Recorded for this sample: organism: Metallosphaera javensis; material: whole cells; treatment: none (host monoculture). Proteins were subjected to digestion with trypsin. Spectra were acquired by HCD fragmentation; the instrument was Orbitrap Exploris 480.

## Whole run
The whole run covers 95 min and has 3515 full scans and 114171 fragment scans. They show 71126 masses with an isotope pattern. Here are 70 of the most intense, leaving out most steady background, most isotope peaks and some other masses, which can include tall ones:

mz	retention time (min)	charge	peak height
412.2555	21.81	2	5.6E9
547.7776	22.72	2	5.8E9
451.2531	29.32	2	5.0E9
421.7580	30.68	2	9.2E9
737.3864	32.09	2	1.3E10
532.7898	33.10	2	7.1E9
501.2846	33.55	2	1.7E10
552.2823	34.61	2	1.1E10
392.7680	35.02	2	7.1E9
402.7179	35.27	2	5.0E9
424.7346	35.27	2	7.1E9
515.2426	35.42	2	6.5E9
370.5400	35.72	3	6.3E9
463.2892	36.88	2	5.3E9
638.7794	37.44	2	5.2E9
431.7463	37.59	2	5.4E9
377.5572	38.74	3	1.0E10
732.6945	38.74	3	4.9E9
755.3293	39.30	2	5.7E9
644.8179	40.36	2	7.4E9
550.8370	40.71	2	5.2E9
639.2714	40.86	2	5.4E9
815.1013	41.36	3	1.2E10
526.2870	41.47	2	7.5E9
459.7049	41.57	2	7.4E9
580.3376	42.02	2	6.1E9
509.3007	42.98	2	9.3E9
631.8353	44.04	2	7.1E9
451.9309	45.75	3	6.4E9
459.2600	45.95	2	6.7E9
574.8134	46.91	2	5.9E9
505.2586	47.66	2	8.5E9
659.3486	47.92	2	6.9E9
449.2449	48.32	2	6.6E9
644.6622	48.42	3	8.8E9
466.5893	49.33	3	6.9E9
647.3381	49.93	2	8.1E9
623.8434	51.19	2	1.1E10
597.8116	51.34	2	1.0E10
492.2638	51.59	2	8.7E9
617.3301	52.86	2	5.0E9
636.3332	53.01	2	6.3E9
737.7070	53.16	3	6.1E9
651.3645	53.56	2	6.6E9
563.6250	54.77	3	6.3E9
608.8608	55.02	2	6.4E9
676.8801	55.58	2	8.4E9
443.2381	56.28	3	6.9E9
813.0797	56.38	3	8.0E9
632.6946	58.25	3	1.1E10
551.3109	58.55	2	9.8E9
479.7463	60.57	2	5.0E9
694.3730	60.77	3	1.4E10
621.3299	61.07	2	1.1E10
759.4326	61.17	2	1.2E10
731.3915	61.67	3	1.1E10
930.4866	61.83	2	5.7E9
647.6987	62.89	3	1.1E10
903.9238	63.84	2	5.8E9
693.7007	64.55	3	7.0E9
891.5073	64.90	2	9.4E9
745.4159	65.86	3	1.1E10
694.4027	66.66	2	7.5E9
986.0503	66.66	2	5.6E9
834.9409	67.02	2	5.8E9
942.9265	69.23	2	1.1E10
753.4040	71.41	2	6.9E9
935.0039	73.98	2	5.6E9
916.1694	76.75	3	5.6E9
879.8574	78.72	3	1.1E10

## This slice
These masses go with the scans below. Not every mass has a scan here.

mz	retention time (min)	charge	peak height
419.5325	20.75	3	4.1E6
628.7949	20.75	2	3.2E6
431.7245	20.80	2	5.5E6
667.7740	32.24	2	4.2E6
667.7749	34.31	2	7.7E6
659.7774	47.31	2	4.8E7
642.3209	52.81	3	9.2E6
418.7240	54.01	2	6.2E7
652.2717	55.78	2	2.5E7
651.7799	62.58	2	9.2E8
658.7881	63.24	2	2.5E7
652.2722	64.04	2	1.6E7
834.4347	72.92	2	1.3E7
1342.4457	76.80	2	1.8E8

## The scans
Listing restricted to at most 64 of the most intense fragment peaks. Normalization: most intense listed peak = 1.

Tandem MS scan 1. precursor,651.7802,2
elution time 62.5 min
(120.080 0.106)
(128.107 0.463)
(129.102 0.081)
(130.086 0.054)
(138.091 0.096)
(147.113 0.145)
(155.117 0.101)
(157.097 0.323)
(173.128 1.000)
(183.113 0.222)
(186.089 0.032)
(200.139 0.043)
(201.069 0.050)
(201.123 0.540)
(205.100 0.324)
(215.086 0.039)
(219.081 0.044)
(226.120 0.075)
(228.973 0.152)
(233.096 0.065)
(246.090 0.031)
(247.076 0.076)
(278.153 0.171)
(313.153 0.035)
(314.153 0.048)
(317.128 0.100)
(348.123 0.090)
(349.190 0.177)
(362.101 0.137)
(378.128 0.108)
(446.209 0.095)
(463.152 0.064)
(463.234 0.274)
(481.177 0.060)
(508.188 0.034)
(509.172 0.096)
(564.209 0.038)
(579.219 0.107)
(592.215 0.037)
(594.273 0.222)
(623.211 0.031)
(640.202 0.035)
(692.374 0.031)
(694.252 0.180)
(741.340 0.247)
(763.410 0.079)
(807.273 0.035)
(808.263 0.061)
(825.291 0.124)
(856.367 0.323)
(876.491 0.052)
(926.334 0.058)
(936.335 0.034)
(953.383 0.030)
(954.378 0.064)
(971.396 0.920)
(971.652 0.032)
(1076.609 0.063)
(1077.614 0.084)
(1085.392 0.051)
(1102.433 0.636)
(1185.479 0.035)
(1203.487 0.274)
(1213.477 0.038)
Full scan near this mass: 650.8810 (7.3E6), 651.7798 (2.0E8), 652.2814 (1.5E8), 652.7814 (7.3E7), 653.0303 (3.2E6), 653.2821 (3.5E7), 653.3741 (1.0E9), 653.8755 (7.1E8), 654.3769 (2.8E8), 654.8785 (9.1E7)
Fragment matches: 120.08 immonium F | 129.10 y1-18 | 130.09 y1-17 | 147.11 y1 | 173.13 a2 | 183.11 b2-18 | 186.09 internal-NA | 201.12 b2 | 205.10 internal-TM-28 | 215.09 internal-TM-18 | 219.08 internal-MD-28 | 233.10 internal-TM | 246.09 internal-MN | 247.08 internal-MD | 278.15 y2 | 314.15 b3-18 | 317.13 internal-MNA | 348.12 internal-TMD | 349.19 y3 | 362.10 internal-MDD | 378.13 internal-DDF | 446.21 y4-17 | 463.15 internal-TMDD | 463.23 y4 | 508.19 internal-DFMN | 509.17 internal-MDDF | 594.27 y5 | 741.34 y6 | 856.37 y7 | 953.38 y8-18 | 971.40 y8 | 1102.43 y9 | 1185.48 y10-18 | 1203.49 y10
Rank 1: VTMDDFMNAMK
Estimated confidence: very high

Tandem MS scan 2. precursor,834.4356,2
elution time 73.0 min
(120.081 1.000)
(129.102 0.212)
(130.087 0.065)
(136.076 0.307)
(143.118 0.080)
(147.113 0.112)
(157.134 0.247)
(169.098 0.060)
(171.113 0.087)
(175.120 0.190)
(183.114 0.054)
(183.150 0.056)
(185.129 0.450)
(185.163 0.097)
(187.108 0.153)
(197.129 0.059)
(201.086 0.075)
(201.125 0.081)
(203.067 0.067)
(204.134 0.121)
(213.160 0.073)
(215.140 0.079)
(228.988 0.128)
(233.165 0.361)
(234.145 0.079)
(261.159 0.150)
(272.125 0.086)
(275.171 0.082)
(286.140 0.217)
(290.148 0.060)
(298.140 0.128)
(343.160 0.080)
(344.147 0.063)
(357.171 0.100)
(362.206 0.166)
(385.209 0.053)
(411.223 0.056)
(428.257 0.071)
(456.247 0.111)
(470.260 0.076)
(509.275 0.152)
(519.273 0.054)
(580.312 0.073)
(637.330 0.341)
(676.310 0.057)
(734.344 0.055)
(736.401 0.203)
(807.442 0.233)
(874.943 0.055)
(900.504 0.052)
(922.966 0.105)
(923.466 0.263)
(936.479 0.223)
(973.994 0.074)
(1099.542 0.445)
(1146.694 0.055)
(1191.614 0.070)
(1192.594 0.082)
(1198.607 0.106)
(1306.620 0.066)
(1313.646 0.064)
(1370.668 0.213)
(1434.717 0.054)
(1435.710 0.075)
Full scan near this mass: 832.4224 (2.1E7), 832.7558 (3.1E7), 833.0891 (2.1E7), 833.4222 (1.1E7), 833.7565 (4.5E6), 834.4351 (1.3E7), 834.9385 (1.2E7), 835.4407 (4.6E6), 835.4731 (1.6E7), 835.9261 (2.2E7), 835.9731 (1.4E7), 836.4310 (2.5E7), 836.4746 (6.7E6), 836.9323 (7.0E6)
Fragment matches: 120.08 immonium F | 129.10 y1-18 | 130.09 y1-17 | 136.08 immonium Y | 143.12 internal-IG-28 | 147.11 y1 | 157.13 a2 | 171.11 internal-IG | 185.13 b2 | 187.11 y2-17 | 201.09 internal-EA | 204.13 y2 | 272.13 internal-GDV | 275.17 y3 | 286.14 internal-IGD | 362.21 y4 | 385.21 internal-IGDV | 470.26 b5 | 509.28 y5 | 580.31 y6 | 637.33 y7 | 736.40 y8 | 807.44 y9 | 936.48 y10 | 1099.54 y11 | 1198.61 y12 | 1313.65 y13 | 1370.67 y14
Rank 1: IAIGDVYEAVGAFSAGK
Estimated confidence: very high

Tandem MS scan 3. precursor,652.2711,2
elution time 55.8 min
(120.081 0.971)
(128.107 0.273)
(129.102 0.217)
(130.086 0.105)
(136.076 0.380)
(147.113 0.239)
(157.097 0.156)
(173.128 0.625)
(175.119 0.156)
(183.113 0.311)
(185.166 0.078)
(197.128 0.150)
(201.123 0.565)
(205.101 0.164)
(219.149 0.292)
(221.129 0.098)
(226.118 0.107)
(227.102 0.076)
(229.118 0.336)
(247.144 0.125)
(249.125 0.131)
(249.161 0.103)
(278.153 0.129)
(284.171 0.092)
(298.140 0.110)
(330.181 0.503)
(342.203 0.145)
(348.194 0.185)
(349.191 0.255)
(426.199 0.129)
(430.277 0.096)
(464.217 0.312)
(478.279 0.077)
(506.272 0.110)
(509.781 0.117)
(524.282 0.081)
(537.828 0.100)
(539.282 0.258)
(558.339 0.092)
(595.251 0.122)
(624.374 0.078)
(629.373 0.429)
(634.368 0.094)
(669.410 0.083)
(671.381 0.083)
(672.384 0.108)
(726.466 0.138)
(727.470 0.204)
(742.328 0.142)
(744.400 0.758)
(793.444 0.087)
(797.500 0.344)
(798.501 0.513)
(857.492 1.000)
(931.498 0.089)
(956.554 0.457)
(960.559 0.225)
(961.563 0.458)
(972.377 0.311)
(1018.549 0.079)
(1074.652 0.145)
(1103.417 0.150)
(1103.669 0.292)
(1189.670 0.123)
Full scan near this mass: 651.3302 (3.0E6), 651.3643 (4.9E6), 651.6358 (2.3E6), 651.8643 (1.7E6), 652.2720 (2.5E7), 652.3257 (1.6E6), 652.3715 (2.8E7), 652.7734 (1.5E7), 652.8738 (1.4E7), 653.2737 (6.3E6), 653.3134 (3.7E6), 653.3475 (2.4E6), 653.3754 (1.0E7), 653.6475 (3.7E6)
Relative to scan 1, the neutral mass is about 0.98 Da heavier. Shared peaks include that scan's b2, y1, y2 and y3. Moved by the same mass: that scan's y4 to 464.22, y5 to 595.25, y6 to 742.33, y8 to 972.38, y9 to 1103.42.
Fragment matches: 120.08 immonium F | 129.10 y1-18 | 130.09 y1-17 | 147.11 y1 | 173.13 a2 | 183.11 b2-18 | 201.12 b2 | 278.15 y2 | 349.19 y3 | 464.22 y4 | 595.25 y5 | 742.33 y6 | 972.38 y8 | 1103.42 y9
Rank 1: VTMDDFMN(deam)AMK
Estimated confidence: very high

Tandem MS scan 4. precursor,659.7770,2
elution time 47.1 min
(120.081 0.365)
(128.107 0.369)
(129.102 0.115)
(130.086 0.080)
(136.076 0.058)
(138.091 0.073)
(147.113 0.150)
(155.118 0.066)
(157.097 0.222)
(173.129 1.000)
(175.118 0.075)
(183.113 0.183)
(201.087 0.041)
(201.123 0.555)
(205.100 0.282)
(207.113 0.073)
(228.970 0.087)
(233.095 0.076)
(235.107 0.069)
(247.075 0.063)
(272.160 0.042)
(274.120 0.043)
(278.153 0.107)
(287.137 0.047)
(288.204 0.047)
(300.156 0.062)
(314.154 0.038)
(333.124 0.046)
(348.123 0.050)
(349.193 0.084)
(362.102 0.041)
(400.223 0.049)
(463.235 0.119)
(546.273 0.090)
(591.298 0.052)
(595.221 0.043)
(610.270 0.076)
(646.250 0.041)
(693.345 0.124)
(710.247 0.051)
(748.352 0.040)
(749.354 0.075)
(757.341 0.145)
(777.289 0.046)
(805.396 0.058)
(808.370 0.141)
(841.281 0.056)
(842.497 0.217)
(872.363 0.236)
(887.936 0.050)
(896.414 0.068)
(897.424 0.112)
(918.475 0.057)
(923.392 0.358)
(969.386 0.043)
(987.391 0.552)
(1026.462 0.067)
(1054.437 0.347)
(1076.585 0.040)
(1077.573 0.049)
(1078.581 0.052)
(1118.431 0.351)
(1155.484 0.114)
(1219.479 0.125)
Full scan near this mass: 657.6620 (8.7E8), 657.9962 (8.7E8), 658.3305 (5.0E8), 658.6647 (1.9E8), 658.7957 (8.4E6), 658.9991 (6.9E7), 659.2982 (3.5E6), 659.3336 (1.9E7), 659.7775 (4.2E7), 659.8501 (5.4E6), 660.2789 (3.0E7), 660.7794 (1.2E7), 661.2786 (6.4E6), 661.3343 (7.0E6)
Against scan 1, the neutral mass is about 15.99 Da heavier. Shared peaks include that scan's b2, y1, y2, y3 and y4. Moved by the same mass: scan 1's y5 to 610.27, y6 to 757.34, y7 to 872.36, y8 to 987.39, y9 to 1118.43.
Fragment matches: 120.08 immonium F | 129.10 y1-18 | 130.09 y1-17 | 147.11 y1 | 173.13 a2 | 183.11 b2-18 | 201.12 b2 | 205.10 internal-TM-28 | 233.10 internal-TM | 247.08 internal-MD | 278.15 y2 | 314.15 b3-18 | 333.12 internal-M(ox)NA | 348.12 internal-TMD | 349.19 y3 | 362.10 internal-MDD | 463.24 y4 | 546.27 y5-64 | 610.27 y5 | 757.34 y6 | 808.37 y7-64 | 872.36 y7 | 923.39 y8-64 | 969.39 y8-18 | 987.39 y8 | 1054.44 y9-64 | 1118.43 y9 | 1155.48 y10-64 | 1219.48 y10
Rank 1: VTMDDFM(ox)NAMK
Estimated confidence: very high

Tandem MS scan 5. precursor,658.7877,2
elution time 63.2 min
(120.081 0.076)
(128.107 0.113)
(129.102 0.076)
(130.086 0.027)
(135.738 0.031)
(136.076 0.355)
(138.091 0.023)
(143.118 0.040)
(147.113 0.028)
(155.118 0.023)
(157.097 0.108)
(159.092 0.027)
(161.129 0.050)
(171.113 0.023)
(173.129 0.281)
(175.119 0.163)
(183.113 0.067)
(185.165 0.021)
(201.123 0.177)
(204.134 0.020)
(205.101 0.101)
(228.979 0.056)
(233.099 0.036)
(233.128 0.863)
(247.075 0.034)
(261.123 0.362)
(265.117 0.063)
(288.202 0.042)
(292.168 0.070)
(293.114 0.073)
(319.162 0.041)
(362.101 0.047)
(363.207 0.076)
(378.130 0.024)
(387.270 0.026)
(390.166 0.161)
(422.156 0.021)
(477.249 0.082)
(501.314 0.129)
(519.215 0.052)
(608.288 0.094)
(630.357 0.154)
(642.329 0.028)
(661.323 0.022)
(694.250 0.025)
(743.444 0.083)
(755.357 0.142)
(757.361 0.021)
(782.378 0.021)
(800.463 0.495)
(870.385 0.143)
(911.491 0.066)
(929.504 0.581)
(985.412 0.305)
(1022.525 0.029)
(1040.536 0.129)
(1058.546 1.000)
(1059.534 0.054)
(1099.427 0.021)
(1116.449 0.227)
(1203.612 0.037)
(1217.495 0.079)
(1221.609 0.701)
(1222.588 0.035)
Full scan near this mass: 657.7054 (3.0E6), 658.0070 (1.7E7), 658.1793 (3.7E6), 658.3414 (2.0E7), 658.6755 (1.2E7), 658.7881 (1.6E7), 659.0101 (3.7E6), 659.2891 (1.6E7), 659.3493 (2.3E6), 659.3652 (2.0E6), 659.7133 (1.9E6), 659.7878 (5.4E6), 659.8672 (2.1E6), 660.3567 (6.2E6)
Fragment matches: -
Rank 1: no confident match

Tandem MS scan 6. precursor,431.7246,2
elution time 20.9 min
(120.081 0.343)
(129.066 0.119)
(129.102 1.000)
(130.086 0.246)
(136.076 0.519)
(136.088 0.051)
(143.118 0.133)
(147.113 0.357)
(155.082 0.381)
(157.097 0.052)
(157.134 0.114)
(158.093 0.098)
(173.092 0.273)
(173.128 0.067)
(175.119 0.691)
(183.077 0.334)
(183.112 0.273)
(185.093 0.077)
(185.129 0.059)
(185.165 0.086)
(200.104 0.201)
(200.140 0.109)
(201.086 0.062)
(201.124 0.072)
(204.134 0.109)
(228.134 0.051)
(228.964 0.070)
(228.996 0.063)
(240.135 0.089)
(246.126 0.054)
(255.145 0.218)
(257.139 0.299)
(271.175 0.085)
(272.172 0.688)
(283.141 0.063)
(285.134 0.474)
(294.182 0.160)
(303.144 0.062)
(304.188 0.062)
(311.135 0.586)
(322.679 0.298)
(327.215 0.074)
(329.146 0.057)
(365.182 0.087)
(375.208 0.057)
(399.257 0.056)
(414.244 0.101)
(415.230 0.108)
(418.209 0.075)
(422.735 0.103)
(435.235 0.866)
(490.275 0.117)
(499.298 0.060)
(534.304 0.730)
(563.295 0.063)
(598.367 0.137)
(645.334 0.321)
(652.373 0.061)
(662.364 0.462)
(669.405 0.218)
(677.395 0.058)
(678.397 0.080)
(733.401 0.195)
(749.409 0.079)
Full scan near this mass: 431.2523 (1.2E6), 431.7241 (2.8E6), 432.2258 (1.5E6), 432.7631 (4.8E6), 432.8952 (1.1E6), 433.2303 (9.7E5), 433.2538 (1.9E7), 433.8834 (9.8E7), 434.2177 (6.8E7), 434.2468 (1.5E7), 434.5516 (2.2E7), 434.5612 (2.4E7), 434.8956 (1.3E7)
Fragment matches: 136.08 immonium Y | 158.09 y1-17 | 173.09 a2 | 175.12 y1 | 183.08 b2-18 | 200.10 internal-AQ | 200.14 internal-QV-28 | 201.09 b2 | 228.13 internal-QV | 255.15 y2-17 | 272.17 y2 | 311.14 b3-18 | 329.15 b3 | 418.21 y3-17 | 435.24 y3 | 534.30 y4 | 645.33 y5-17 | 662.36 y5 | 733.40 y6
Rank 1: EAQVYPR
Estimated confidence: very high

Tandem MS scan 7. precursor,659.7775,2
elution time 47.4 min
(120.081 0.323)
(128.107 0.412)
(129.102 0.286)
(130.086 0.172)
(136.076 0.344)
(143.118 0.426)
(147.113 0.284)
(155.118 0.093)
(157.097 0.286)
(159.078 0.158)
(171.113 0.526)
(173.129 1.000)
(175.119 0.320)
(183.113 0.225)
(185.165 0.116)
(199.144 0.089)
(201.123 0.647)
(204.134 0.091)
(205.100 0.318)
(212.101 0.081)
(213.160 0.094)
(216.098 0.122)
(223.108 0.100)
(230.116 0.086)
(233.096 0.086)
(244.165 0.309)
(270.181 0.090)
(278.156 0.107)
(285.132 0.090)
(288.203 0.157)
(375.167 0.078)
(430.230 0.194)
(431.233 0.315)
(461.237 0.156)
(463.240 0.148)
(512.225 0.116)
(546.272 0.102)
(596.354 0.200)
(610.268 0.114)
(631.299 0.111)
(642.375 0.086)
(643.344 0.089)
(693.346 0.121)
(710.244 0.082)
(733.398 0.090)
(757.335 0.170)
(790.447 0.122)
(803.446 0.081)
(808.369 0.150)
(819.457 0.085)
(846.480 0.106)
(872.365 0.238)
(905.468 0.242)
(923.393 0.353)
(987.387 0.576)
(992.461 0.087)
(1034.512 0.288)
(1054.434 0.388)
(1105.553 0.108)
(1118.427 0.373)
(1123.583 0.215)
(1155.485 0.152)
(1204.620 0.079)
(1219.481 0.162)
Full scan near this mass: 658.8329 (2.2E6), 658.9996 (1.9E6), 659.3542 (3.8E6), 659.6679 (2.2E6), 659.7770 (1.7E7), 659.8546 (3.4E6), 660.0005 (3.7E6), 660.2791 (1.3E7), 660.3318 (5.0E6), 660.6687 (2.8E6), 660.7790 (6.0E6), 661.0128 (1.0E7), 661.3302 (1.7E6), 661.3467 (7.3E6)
Same precursor as scan 4 and at about the same time. Recurring here: scan 4's y2, y4, y5, y6, y7, y8, y9 and y10.
Fragment matches: 120.08 immonium F | 129.10 y1-18 | 130.09 y1-17 | 147.11 y1 | 173.13 a2 | 183.11 b2-18 | 201.12 b2 | 278.16 y2 | 463.24 y4 | 546.27 y5-64 | 610.27 y5 | 757.34 y6 | 808.37 y7-64 | 872.37 y7 | 923.39 y8-64 | 987.39 y8 | 1054.43 y9-64 | 1118.43 y9 | 1155.49 y10-64 | 1219.48 y10
Rank 1: VTMDDFM(ox)NAMK
Estimated confidence: very high

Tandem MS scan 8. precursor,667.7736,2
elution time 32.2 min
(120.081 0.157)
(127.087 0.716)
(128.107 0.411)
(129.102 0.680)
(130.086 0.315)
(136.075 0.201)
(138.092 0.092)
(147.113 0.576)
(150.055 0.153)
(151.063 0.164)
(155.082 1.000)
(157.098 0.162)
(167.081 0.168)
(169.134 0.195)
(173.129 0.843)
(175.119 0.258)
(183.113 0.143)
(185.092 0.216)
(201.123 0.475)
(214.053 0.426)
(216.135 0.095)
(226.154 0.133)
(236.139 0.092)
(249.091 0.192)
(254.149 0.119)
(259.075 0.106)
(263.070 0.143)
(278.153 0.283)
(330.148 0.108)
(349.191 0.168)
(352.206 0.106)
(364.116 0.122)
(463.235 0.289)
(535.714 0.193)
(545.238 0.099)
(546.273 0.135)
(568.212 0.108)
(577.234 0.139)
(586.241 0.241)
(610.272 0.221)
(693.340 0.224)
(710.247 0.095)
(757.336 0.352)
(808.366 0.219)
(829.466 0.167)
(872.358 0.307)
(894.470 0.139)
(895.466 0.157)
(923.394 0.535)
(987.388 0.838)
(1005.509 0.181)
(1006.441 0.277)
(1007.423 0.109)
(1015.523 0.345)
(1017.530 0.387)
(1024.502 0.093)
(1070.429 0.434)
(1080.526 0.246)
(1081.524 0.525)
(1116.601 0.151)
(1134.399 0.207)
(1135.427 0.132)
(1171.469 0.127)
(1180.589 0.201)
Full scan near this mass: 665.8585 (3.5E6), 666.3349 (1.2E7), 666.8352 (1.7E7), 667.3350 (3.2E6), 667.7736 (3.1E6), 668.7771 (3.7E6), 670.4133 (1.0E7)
Against scan 7, the neutral mass is about 15.99 Da heavier. The peaks in common include scan 7's b2, y1, y2, y4, y5, y6, y7 and y8.
Fragment matches: 120.08 immonium F | 129.10 y1-18 | 130.09 y1-17 | 147.11 y1 | 173.13 a2 | 183.11 b2-18 | 201.12 b2 | 278.15 y2 | 330.15 b3-18 | 349.19 y3 | 364.12 internal-TM(ox)D | 463.24 y4 | 546.27 y5-64 | 610.27 y5 | 693.34 y6-64 | 757.34 y6 | 808.37 y7-64 | 872.36 y7 | 923.39 y8-64 | 987.39 y8 | 1070.43 y9-64 | 1171.47 y10-64
Rank 1: VTM(ox)DDFM(ox)NAMK
Estimated confidence: very high

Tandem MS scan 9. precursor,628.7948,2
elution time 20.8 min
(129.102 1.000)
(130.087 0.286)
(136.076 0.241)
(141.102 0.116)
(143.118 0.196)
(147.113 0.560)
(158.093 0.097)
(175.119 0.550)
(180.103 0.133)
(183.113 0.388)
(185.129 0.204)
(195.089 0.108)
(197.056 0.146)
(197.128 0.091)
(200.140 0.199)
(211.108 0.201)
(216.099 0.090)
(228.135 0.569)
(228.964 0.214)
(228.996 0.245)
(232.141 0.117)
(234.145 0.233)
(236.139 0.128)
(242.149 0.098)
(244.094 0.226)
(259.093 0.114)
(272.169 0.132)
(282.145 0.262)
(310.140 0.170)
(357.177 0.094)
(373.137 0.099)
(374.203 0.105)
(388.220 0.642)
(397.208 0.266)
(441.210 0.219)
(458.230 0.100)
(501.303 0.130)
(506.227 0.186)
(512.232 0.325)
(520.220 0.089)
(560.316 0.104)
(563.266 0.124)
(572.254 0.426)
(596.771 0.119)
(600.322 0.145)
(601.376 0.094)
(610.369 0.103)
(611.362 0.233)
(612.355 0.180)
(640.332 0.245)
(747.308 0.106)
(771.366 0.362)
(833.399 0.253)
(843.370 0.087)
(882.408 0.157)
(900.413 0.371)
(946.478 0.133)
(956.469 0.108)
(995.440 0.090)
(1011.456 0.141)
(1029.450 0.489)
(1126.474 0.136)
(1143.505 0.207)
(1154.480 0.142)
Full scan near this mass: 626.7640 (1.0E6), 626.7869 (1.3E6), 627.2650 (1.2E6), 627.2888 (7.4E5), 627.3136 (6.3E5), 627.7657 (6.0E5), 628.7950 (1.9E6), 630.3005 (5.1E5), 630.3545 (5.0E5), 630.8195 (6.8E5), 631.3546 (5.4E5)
Fragment matches: 129.10 y1-18 | 130.09 y1-17 | 136.08 immonium Y | 147.11 y1 | 200.14 a2 | 211.11 b2-17 | 216.10 internal-NE-28 | 228.14 b2 | 234.15 y2 | 244.09 internal-NE | 259.09 internal-EE | 357.18 b3 | 373.14 internal-NEE | 397.21 y3 | 506.23 y8-18^2 | 512.23 y4 | 572.25 y9^2 | 640.33 y5 | 771.37 y6 | 882.41 y7-18 | 900.41 y7 | 1029.45 y8 | 1126.47 y9-17 | 1143.51 y9
Rank 1: LNEEMKDYSK
Estimated confidence: very high

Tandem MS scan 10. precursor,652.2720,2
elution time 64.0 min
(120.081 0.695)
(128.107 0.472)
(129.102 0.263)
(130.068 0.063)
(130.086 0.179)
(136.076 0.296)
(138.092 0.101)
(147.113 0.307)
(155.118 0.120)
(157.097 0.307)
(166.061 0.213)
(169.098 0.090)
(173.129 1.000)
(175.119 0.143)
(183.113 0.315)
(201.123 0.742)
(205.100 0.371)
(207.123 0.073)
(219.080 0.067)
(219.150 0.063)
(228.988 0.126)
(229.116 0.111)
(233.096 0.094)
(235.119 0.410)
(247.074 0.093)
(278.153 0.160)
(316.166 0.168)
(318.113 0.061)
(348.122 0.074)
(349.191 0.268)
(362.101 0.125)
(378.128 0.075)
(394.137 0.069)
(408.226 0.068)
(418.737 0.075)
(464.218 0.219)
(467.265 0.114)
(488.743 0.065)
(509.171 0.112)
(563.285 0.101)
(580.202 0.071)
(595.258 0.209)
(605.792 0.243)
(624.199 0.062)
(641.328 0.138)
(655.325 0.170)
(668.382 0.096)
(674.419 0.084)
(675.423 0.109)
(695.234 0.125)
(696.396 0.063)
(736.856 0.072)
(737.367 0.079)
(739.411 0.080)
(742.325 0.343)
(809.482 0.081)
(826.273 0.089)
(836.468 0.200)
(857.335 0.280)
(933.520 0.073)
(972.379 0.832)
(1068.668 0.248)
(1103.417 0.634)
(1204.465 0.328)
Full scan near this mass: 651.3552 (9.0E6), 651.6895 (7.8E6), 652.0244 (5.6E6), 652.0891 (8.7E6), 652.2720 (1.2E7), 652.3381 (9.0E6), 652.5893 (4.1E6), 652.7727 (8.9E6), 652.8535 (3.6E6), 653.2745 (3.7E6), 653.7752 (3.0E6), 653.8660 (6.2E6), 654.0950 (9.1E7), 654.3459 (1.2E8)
Same precursor as scan 3, but 8 min later. Recurring here: that scan's y1, y2, y3, y4, y5, y6, y8 and y9.
Fragment matches: 120.08 immonium F | 129.10 y1-18 | 130.09 y1-17 | 147.11 y1 | 173.13 a2 | 183.11 b2-18 | 201.12 b2 | 205.10 internal-TM-28 | 219.08 internal-MD-28 | 233.10 internal-TM | 247.07 internal-MD | 278.15 y2 | 318.11 internal-MN(deam)A | 348.12 internal-TMD | 349.19 y3 | 362.10 internal-MDD | 378.13 internal-DDF | 464.22 y4 | 509.17 internal-MDDF | 595.26 y5 | 742.33 y6 | 972.38 y8 | 1103.42 y9 | 1204.47 y10
Rank 1: VTMDDFMN(deam)AMK
Estimated confidence: very high

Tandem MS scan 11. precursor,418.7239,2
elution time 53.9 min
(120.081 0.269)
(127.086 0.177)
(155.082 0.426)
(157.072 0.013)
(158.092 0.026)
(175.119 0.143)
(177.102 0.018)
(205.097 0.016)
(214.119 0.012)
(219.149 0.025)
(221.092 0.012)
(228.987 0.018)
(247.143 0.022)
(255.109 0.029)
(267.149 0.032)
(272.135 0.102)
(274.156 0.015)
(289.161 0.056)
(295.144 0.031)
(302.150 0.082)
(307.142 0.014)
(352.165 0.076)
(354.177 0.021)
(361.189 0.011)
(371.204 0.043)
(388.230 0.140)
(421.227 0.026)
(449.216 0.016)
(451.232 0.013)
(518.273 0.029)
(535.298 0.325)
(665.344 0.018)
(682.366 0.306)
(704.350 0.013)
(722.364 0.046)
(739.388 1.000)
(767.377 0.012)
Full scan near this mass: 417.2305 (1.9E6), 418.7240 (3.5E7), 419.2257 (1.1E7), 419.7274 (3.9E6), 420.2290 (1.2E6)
Fragment matches: 120.08 immonium F | 127.09 a2 | 155.08 b2 | 158.09 y1-17 | 175.12 y1 | 177.10 internal-GF-28 | 205.10 internal-GF | 214.12 internal-VN | 219.15 internal-FV-28 | 247.14 internal-FV | 267.15 internal-FF-28 | 272.14 y2-17 | 274.16 a3 | 289.16 y2 | 295.14 internal-FF | 302.15 b3 | 352.17 internal-GFF | 361.19 internal-FVN | 371.20 y3-17 | 388.23 y3 | 449.22 b4 | 451.23 internal-GFFV | 518.27 y4-17 | 535.30 y4 | 665.34 y5-17 | 682.37 y5 | 722.36 y6-17 | 739.39 y6
Rank 1: PGFFVNR
Estimated confidence: very high

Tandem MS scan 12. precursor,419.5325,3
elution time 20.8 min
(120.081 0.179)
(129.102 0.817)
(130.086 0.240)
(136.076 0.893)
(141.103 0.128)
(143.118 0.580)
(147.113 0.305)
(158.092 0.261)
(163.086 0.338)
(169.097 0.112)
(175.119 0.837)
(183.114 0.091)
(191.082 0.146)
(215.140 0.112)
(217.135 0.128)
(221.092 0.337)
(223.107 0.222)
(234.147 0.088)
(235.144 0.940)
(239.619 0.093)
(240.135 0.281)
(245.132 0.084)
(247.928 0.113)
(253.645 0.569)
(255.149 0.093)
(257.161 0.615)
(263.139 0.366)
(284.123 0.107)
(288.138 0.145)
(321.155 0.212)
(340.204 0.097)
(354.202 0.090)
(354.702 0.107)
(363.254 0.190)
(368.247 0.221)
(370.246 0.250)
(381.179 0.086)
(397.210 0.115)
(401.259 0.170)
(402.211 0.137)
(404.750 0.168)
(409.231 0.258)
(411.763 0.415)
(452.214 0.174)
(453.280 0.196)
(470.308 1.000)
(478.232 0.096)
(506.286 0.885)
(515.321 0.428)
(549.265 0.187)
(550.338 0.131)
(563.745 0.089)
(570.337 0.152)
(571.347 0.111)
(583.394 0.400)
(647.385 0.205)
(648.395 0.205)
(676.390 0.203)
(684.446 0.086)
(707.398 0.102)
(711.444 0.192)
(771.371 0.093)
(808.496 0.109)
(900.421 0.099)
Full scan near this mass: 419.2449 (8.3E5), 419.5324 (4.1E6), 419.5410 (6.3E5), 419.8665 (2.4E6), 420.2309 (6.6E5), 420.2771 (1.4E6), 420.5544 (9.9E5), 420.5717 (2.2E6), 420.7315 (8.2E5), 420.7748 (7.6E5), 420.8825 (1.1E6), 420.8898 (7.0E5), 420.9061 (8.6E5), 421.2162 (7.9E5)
Same neutral mass as scan 9, at another charge and at about the same time. Recurring here: that scan's y1, y2, y3, y6 and y7.
Fragment matches: 129.10 y1-18 | 130.09 y1-17 | 136.08 immonium Y | 147.11 y1 | 234.15 y2 | 397.21 y3 | 563.75 y9-17^2 | 771.37 y6 | 900.42 y7
Rank 1: LNEEMKDYSK
Estimated confidence: high

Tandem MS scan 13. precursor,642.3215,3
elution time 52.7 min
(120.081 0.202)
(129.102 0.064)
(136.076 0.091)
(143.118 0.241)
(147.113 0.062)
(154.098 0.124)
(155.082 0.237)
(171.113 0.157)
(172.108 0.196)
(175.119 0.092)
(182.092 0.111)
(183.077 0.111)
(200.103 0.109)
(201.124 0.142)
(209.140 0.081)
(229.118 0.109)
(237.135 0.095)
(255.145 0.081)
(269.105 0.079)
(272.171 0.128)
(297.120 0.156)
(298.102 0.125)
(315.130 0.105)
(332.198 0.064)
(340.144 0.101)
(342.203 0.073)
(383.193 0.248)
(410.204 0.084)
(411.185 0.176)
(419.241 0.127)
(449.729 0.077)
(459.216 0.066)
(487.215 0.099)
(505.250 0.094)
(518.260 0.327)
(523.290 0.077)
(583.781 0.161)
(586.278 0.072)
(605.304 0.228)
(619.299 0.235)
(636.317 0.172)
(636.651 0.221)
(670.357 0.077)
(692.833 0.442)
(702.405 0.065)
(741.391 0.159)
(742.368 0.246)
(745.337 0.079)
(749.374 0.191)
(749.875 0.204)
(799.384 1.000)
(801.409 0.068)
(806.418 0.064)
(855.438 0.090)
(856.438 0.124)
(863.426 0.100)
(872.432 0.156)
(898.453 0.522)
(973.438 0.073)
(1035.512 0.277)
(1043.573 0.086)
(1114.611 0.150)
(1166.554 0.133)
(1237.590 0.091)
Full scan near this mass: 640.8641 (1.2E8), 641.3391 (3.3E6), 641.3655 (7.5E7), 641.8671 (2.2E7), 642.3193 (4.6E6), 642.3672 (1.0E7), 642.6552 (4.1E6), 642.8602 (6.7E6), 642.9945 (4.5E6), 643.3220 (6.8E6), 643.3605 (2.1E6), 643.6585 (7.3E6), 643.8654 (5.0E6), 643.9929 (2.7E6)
Fragment matches: 120.08 immonium F | 172.11 a2 | 175.12 y1 | 182.09 b2-18 | 183.08 b2-17 | 200.10 b2 | 201.12 internal-DL-28 | 209.14 internal-HV-28 | 229.12 internal-DL | 237.14 internal-HV | 255.15 y2-17 | 269.11 internal-MH | 272.17 y2 | 297.12 b3-18 | 298.10 b3-17 | 315.13 b3 | 332.20 internal-LFA | 340.14 internal-AMH | 342.20 internal-DLL | 410.20 b4-18 | 411.19 b4-17 | 419.24 y3 | 449.73 y8^2 | 487.22 internal-FAMH | 505.25 b9-18^2 | 518.26 y9^2 | 523.29 b5-18 | 583.78 y10^2 | 605.30 y5 | 619.30 y11^2 | 636.32 p-18^3 | 636.65 p-17^3 | 670.36 b6-18 | 692.83 y12^2 | 741.39 b7-18 | 742.37 y6 | 749.37 y13^2 | 749.88 y13^2 iso1 | 799.38 y7 | 863.43 y15^2 | 872.43 b8-18 | 898.45 y8 | 1035.51 y9 | 1166.55 y10 | 1237.59 y11
Rank 1: QADLLFAMHVGHGEFPR
Estimated confidence: very high

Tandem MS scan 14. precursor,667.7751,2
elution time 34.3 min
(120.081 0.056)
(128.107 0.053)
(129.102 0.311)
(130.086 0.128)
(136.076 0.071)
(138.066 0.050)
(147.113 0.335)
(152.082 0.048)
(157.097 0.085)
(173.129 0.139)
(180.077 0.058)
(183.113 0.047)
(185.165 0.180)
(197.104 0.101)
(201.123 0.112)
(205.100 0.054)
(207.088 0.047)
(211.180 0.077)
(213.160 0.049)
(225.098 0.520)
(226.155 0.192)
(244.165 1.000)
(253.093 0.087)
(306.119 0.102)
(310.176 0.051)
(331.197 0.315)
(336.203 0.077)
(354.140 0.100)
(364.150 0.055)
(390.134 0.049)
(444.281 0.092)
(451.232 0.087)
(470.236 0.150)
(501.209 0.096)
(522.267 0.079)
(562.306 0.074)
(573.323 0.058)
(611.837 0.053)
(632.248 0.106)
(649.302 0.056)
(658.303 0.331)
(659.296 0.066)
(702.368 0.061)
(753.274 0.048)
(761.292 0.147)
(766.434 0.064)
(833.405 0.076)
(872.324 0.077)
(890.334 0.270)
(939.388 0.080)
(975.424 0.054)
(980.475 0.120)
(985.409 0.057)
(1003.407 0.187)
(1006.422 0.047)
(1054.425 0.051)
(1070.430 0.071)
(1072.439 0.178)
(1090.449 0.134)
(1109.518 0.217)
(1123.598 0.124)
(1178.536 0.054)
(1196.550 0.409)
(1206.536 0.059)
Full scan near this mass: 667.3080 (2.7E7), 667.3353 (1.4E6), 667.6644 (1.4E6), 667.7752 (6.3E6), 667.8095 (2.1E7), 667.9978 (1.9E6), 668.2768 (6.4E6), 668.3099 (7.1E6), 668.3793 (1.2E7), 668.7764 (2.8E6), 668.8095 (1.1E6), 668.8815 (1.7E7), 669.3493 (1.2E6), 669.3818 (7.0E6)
Fragment matches: 120.08 immonium F | 129.10 y1-18 | 130.09 y1-17 | 147.11 y1 | 173.13 a2 | 183.11 b2-18 | 201.12 b2 | 872.32 b7 | 1070.43 y9-64
Rank 1: VTM(ox)DDFM(ox)NAMK
Estimated confidence: very low
Close rivals: VTMDDFM(ox)NAM(ox)K (very low); VTM(ox)DDFMNAM(ox)K (very low)

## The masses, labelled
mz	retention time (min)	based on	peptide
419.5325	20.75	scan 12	LNEEMKDYSK
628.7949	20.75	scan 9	LNEEMKDYSK
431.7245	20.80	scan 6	EAQVYPR
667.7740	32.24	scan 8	VTM(ox)DDFM(ox)NAMK
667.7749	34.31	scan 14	VTM(ox)DDFM(ox)NAMK (site uncertain)
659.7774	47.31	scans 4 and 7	VTMDDFM(ox)NAMK
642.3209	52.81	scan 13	QADLLFAMHVGHGEFPR
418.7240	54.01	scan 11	PGFFVNR
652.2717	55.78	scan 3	VTMDDFMN(deam)AMK
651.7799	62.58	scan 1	VTMDDFMNAMK
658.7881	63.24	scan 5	unknown
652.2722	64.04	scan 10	VTMDDFMN(deam)AMK
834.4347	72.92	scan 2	IAIGDVYEAVGAFSAGK
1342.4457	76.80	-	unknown